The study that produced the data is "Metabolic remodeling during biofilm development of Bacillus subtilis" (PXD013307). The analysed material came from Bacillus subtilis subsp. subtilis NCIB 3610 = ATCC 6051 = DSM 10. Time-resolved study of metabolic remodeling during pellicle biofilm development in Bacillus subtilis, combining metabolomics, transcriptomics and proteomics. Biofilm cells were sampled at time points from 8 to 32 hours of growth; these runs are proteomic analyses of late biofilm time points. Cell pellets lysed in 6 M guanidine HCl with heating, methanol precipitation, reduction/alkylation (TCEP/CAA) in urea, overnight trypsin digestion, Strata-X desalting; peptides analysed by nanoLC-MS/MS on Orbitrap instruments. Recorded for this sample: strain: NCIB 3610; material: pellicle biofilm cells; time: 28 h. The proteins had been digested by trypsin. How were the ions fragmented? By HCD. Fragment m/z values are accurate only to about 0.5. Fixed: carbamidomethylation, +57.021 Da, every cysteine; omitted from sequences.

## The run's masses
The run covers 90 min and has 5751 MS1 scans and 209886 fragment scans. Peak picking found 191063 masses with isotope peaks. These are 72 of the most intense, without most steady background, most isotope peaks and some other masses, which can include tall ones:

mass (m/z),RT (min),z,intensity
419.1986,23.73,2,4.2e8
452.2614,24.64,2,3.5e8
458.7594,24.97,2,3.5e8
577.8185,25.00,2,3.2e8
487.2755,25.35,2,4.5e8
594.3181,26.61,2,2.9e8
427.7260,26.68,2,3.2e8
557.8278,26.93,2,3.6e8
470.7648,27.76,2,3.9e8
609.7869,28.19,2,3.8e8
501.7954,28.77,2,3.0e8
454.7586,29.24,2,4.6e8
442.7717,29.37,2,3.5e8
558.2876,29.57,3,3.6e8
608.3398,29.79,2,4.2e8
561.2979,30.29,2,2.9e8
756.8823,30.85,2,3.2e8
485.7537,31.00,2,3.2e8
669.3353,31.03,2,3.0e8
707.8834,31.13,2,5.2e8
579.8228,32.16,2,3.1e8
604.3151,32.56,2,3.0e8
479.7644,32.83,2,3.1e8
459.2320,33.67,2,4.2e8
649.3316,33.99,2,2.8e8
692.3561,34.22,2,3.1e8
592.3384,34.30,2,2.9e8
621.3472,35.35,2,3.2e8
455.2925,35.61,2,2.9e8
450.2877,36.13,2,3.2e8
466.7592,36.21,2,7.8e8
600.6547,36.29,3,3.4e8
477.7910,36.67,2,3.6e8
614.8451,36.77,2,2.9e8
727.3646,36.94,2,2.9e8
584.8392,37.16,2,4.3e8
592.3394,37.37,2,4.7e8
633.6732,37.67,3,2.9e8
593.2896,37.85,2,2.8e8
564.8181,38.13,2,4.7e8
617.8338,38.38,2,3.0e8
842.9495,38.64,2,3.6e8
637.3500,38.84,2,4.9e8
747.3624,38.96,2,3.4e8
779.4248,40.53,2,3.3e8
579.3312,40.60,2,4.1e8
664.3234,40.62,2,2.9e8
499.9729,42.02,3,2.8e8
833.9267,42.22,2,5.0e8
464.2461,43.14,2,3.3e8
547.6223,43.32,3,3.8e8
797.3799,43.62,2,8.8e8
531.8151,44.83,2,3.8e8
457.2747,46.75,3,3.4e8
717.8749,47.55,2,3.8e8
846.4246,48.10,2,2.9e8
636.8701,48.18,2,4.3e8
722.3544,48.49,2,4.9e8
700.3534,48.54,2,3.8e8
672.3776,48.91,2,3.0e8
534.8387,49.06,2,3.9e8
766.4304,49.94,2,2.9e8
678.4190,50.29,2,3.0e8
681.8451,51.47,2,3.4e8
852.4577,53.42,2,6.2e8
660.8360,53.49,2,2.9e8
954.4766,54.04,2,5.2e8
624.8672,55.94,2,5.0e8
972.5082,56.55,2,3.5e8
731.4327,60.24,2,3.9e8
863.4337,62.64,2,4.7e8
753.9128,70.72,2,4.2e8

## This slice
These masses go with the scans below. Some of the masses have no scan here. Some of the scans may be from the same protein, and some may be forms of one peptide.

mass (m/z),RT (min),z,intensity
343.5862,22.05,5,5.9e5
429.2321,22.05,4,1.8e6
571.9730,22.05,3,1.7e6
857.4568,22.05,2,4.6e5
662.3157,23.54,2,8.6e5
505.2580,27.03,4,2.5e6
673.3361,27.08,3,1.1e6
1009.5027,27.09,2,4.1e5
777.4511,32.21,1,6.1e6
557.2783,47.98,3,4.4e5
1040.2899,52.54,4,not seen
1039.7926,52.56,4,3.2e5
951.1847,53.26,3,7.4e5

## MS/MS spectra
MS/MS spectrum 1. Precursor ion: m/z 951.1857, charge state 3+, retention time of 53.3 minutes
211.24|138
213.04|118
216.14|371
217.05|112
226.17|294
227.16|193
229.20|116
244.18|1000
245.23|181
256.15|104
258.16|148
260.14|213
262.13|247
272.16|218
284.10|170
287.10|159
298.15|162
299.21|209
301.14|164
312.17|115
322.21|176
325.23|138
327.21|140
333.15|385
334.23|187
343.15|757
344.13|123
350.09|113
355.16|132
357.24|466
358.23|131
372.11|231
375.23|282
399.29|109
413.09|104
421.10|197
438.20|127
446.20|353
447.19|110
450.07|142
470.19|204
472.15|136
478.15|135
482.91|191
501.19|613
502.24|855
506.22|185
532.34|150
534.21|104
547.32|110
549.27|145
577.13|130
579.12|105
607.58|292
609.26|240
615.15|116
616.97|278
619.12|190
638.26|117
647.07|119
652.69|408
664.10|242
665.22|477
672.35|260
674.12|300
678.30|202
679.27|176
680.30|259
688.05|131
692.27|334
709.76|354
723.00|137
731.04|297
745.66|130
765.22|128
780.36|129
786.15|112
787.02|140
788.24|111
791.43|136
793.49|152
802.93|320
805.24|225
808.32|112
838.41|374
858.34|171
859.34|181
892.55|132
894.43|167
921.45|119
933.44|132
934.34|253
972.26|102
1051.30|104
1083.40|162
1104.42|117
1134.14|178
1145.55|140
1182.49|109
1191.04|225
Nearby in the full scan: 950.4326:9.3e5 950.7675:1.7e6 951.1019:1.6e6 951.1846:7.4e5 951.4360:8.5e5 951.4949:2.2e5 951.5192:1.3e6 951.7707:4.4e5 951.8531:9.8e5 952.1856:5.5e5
Annotation: y2 +LK = 260.14, y3 +P = 357.24, y4 +L = 470.19, y5 +H = 607.58, y6 +A = 678.30, y7 +L = 791.43, y8 +T = 892.55, y13^2 = 731.04, y20^2 = 1083.40, b2 +NE = 244.18, b3 +V = 343.15, b4 +E = 472.15, b3-H2O = 325.23, a2 = 216.14, y3 iso1 = 358.23
First choice: NEVENTGVAHIVQPLTEQTLAHLPLK
ID confidence: 0.99

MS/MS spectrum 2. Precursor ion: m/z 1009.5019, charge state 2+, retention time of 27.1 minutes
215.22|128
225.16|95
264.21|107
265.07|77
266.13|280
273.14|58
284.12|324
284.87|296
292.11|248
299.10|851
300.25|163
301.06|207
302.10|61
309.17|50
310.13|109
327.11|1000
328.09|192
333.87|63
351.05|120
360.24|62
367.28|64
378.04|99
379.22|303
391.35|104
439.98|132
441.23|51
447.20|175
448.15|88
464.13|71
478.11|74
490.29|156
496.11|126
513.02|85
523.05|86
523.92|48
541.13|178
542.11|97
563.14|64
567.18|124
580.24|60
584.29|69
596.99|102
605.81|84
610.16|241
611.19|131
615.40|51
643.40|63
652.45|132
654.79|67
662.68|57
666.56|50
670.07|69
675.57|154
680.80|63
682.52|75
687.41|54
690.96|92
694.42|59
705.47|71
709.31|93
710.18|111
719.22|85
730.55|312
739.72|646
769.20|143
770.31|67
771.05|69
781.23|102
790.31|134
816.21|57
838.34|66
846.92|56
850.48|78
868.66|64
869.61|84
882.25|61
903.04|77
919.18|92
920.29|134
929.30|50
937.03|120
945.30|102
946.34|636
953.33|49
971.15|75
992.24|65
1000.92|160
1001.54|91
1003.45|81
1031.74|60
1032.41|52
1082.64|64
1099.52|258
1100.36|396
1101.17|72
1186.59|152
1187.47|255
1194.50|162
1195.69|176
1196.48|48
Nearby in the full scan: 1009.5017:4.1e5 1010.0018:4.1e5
Annotation: y2 +HK = 284.12, y3 +Y = 447.20, y4 +Y = 610.16, y5 +V = 709.31, y9 = 1099.52, y10 +S = 1186.59, y12^2 +GH = 690.96, y13^2 +P = 739.72, b2 +YY = 327.11, b4 +LT = 541.13, y2-H2O = 266.13, y13-H2O^2 = 730.55, b2-H2O = 309.17, a2 = 299.10, y6-H2O or y14^2 = 790.31
First choice: YYLTPGHSPGHVVYYHK
ID confidence: 0.99

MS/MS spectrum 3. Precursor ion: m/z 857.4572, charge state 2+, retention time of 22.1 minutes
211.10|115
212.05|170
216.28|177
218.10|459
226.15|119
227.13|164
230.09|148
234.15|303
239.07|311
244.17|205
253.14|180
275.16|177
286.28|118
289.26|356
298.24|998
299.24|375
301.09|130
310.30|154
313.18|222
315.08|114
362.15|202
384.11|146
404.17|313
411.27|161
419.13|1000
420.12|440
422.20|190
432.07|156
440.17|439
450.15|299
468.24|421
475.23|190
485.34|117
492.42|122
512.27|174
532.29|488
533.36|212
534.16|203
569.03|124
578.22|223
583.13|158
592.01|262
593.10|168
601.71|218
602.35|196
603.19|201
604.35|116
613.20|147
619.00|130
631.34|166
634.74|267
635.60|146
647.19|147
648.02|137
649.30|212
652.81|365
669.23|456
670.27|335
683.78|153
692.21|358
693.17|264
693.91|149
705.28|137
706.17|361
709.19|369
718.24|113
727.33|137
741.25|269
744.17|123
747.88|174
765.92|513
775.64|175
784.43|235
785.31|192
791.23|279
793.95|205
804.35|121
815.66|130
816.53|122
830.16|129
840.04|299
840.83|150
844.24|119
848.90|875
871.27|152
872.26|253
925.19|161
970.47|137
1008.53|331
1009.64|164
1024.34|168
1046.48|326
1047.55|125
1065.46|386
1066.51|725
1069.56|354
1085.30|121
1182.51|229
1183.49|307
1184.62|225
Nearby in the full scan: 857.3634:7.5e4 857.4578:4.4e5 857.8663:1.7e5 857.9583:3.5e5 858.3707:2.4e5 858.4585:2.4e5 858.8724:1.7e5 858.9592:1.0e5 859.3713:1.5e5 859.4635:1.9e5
Annotation: y2 +SK = 234.15, y4 +GA = 362.15, y5 +G = 419.13, y6 +I = 532.29, y7 +H = 669.23, y8 +D = 784.43, y9 +S = 871.27, y10 +H = 1008.53, y11 +G = 1065.46, y14^2 +LTH = 709.19, b3 +AIL = 298.24, b4 +L = 411.27, b5 +T = 512.27, b6 +H = 649.30, b7 +G = 706.17, b11 = 1182.51, b6-H2O = 631.34, y6 iso1 = 533.36, y10 iso1 = 1009.64
First choice: AILLTHGHSDHIGGASK
ID confidence: 0.99

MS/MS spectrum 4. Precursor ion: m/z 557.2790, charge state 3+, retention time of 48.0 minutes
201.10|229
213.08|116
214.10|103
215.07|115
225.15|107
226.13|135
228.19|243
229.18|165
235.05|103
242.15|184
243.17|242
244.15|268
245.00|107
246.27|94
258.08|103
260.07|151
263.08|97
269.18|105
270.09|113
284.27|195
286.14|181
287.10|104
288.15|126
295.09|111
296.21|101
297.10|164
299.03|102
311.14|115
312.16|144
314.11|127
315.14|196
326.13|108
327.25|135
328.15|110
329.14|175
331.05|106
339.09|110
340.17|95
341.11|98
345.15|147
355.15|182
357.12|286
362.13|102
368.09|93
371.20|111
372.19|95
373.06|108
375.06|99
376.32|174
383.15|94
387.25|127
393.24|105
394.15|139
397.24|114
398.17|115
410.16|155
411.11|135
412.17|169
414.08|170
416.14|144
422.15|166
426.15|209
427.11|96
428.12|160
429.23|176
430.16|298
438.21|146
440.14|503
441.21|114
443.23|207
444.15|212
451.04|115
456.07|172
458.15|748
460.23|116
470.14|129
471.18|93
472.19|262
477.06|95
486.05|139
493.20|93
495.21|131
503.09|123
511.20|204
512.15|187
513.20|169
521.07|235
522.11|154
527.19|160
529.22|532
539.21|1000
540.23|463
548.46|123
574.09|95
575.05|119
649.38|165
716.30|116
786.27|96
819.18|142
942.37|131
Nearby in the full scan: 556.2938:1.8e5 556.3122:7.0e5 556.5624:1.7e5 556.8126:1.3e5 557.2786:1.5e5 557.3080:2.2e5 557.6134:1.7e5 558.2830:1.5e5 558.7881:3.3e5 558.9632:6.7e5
Annotation: y2 +HK = 284.27, y3 +L = 397.24, y6 +MEE = 786.27, y8 +GV = 942.37, y11^2 +NIQ = 649.38, b3 +DGS = 260.07, b4 +I = 373.06, b8^2 = 393.24
First choice: DGSINIQGVMEELHK
ID confidence: 0.90

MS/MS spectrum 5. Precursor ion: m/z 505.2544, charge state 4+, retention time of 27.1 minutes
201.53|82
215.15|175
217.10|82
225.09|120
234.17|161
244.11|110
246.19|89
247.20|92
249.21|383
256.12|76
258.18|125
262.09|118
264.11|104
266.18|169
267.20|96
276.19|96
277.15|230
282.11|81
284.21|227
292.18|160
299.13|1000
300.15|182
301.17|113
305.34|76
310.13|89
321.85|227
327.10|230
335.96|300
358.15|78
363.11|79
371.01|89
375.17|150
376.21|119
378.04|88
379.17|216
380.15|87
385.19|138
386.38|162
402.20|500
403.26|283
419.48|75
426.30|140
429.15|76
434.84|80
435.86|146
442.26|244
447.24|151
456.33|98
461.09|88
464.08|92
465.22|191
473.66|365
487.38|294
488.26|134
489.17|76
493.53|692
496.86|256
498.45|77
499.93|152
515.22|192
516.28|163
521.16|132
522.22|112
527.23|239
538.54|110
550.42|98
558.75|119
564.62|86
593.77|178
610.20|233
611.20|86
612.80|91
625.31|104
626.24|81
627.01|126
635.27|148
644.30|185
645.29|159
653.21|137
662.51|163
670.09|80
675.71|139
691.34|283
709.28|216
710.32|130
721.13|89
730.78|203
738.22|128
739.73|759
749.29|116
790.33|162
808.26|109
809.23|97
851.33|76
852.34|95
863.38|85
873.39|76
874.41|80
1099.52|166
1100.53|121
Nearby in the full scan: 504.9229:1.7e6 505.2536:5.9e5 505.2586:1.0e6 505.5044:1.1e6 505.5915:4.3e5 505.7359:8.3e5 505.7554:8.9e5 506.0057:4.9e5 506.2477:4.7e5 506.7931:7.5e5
Same neutral mass as scan 2, in a different charge state and at about the same time. Shared peaks include that scan's b2, y2, y3, y4, y5, y9 and y13^2.
Annotation: y2 +HK = 284.21, y3 +Y = 447.24, y4 +Y = 610.20, y5 +V = 709.28, y6 +V = 808.26, y7^2 +H = 473.66, y9 +PG = 1099.52, y9^2 = 550.42, y10^2 +S = 593.77, y11^2 +H = 662.51, y13^2 +PG = 739.73, y13^3 = 493.53, b2 +YY = 327.10, y3-H2O = 429.15, a2 = 299.13, y5-H2O or y12^2 = 691.34, y6-H2O or y14^2 = 790.33, y4 iso1 = 611.20, y5 iso1 = 710.32, y9 iso1 = 1100.53
First choice: YYLTPGHSPGHVVYYHK
ID confidence: 0.99

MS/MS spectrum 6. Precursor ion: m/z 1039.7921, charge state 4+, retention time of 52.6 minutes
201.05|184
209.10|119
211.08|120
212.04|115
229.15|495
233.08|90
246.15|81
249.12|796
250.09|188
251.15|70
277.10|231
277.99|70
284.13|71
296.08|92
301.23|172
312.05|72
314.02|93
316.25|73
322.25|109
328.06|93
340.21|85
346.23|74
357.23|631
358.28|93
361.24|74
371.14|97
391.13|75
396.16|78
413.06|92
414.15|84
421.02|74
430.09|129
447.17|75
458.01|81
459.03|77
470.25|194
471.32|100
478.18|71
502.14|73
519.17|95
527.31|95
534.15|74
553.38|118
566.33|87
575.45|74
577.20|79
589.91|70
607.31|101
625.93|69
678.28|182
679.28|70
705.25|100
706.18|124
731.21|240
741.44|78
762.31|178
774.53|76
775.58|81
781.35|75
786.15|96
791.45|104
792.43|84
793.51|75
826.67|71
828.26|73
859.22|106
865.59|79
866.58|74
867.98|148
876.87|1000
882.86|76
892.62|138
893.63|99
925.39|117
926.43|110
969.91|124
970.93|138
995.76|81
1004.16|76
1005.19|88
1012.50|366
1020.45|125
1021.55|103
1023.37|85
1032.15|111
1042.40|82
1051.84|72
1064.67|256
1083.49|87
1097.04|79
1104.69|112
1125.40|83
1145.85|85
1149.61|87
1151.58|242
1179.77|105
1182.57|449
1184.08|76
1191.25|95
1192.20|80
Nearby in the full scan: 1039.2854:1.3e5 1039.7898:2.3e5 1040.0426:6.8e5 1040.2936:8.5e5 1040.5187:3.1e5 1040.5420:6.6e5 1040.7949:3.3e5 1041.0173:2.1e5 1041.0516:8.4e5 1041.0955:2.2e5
Relative to scan 1, the neutral mass is about 1304.60 Da heavier. The peaks in common include scan 1's y3, y4, y5, y6, y7 and y8.
Annotation: y3 +PLK = 357.23, y4 +L = 470.25, y5 +H = 607.31, y6 +A = 678.28, y7 +L = 791.45, y7^2 = 396.16, y8 +T = 892.62, y9 +Q = 1020.45, y10 +E = 1149.61, y10^2 = 575.45, y11^2 +T = 625.93, y18^2 = 1005.19, b2 +YI = 277.10, b3 +N = 391.13, b5 +GE = 577.20, b6 +E = 706.18, b4-H2O = 430.09, a2 = 249.12, y3 iso1 = 358.28, y6 iso1 = 679.28, y8 iso1 = 893.63, y9 iso1 = 1021.55
First choice: YINGEEPYPNKNEVENTGVAHIVQPLTEQTLAHLPLK
ID confidence: 0.99

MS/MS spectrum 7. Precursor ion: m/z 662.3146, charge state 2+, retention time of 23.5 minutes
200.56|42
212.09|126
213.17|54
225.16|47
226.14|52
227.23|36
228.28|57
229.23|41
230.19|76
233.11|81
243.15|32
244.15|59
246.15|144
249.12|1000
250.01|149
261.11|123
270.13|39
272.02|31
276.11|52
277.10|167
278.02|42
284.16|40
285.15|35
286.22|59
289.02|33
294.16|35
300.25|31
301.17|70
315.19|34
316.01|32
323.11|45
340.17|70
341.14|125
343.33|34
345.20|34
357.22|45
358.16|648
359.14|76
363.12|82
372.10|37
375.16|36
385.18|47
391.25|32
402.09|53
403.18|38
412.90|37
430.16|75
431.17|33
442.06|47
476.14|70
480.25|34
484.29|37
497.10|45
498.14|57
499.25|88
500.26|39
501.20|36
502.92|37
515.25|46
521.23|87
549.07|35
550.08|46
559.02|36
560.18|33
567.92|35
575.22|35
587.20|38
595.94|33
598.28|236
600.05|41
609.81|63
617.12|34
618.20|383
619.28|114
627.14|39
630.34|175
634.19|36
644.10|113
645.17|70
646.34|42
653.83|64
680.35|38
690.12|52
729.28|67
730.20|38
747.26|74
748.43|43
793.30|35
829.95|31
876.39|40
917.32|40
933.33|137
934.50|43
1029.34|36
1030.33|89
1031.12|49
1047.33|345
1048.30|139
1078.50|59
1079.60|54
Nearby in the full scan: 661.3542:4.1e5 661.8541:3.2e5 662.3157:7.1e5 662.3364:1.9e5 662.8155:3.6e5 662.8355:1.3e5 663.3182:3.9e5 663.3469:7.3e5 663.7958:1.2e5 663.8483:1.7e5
Annotation: y2 +NK = 261.11, y3 +P = 358.16, y4 +Y = 521.23, y5 +P = 618.20, y6 +E = 747.26, y7 +E = 876.39, y8 +G = 933.33, y9 +N = 1047.33, b2 +YI = 277.10, y3-H2O = 340.17, y3-NH3 = 341.14, y6-H2O = 729.28, y9-NH3 = 1030.33, b4-H2O = 430.16, a2 = 249.12, a3 = 363.12, y3 iso1 = 359.14, y5 iso1 = 619.28, y6 iso1 = 748.43, y8 iso1 = 934.50, y9 iso1 = 1048.30
First choice: YINGEEPYPNK
ID confidence: 0.99

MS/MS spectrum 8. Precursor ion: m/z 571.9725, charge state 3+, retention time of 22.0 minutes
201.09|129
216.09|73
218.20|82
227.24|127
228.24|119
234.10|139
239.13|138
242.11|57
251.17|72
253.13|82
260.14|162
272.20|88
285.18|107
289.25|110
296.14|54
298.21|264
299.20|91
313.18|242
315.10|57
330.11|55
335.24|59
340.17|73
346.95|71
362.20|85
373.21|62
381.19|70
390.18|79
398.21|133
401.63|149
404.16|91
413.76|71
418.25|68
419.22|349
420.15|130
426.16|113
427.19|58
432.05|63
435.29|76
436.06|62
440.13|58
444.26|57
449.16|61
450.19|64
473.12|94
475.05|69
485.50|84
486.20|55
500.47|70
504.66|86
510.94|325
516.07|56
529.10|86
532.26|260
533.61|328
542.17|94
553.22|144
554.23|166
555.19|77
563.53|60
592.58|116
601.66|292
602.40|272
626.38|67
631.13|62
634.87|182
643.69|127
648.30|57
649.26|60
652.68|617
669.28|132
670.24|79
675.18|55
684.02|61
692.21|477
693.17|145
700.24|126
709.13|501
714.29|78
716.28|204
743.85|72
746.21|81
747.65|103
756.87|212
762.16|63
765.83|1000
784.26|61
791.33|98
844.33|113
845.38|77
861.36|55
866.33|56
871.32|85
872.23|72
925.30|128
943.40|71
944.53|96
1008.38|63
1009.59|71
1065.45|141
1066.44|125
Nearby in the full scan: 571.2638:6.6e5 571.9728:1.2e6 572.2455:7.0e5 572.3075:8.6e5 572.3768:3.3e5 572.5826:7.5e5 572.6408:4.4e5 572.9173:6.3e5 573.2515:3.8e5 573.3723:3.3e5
The same neutral mass as scan 3, at another charge and at about the same time. Shared peaks include that scan's y4, y5, y6, y7, y9, y10, y11 and y14^2.
Annotation: y2 +SK = 234.10, y4 +GA = 362.20, y5 +G = 419.22, y6 +I = 532.26, y7 +H = 669.28, y9 +SD = 871.32, y10 +H = 1008.38, y11 +G = 1065.45, y11^2 = 533.61, y12^2 +H = 601.66, y13^2 +T = 652.68, y14^2 +L = 709.13, y14^3 = 473.12, y15^2 +L = 765.83, y15^3 = 510.94, b3 +AIL = 298.21, b12^2 = 648.30, y2-H2O = 216.09, y5 iso1 = 420.15
First choice: AILLTHGHSDHIGGASK
ID confidence: 0.99

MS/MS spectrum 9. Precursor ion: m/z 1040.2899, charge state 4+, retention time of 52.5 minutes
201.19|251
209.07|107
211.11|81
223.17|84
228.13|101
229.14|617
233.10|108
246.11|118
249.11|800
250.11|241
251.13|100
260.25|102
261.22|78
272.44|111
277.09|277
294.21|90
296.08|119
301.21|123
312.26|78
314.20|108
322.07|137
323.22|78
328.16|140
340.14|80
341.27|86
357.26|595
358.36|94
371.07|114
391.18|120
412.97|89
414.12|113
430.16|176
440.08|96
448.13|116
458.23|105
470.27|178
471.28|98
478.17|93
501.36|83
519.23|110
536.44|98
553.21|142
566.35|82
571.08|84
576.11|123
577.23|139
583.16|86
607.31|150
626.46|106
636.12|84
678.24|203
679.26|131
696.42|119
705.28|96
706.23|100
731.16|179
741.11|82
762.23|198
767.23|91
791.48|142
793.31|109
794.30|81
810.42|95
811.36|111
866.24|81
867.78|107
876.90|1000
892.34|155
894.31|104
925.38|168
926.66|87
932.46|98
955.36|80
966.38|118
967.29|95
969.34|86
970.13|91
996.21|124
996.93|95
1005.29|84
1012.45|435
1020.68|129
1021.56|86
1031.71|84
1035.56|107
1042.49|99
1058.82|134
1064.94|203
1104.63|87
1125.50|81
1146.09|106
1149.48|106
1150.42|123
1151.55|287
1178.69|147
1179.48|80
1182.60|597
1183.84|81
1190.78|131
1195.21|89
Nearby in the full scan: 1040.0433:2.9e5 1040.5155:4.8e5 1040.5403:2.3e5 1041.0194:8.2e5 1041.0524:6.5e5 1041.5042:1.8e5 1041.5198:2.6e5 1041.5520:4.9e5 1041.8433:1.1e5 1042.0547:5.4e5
Annotation: y2 +LK = 260.25, y3 +P = 357.26, y4 +L = 470.27, y5 +H = 607.31, y7 +LA = 791.48, y9 +QT = 1020.68, y18^2 = 1005.29, y22^2 = 1190.78, b2 +YI = 277.09, b3 +N = 391.18, b4 +G = 448.13, b5 +E = 577.23, b6 +E = 706.23, b8 +PY = 966.38, b4-H2O = 430.16, a2 = 249.11, a6 or y6 = 678.24, y3 iso1 = 358.36, y9 iso1 = 1021.56
First choice: YINGEEPYPN[+0.9840]KNEVENTGVAHIVQPLTEQTLAHLPLK with an M+1 precursor
ID confidence: 0.25
Other possibilities: YINGEEPYPNKN[+0.9840]EVENTGVAHIVQPLTEQTLAHLPLK with an M+1 precursor - 0.25; YINGEEPYPNKNEVENTGVAHIVQPLTEQTLAHLPLK with an M+2 precursor - 0.20; YINGEEPYPNKNEVEN[+0.9840]TGVAHIVQPLTEQTLAHLPLK with an M+1 precursor - 0.10; something else - 0.20

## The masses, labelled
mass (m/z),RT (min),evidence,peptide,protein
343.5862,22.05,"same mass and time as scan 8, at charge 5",AILLTHGHSDHIGGASK,yybB
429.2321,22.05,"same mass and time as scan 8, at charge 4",AILLTHGHSDHIGGASK,yybB
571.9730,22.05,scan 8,AILLTHGHSDHIGGASK,yybB
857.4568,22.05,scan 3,AILLTHGHSDHIGGASK,yybB
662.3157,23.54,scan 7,YINGEEPYPNK,yybB
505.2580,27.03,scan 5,YYLTPGHSPGHVVYYHK,yybB
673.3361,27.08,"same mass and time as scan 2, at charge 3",YYLTPGHSPGHVVYYHK,yybB
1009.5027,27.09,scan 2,YYLTPGHSPGHVVYYHK,yybB
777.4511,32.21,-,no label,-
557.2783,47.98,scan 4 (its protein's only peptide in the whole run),DGSINIQGVMEELHK,uxuA (rests on one peptide)
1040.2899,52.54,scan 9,YINGEEPYPN[+0.9840]KNEVENTGVAHIVQPLTEQTLAHLPLK with an M+1 precursor (only a guess),"yybB, if the peptide is right"
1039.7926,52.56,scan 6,YINGEEPYPNKNEVENTGVAHIVQPLTEQTLAHLPLK,yybB
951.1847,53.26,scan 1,NEVENTGVAHIVQPLTEQTLAHLPLK,yybB

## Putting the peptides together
- Scans 1, 2, 3, 5, 6, 7 and 8: 5 peptides of Probable metallo-hydrolase YybB (yybB, P37502). These scans cover residues 62-78 and 96-149 of its 220 residues. Scan 9 may belong here too.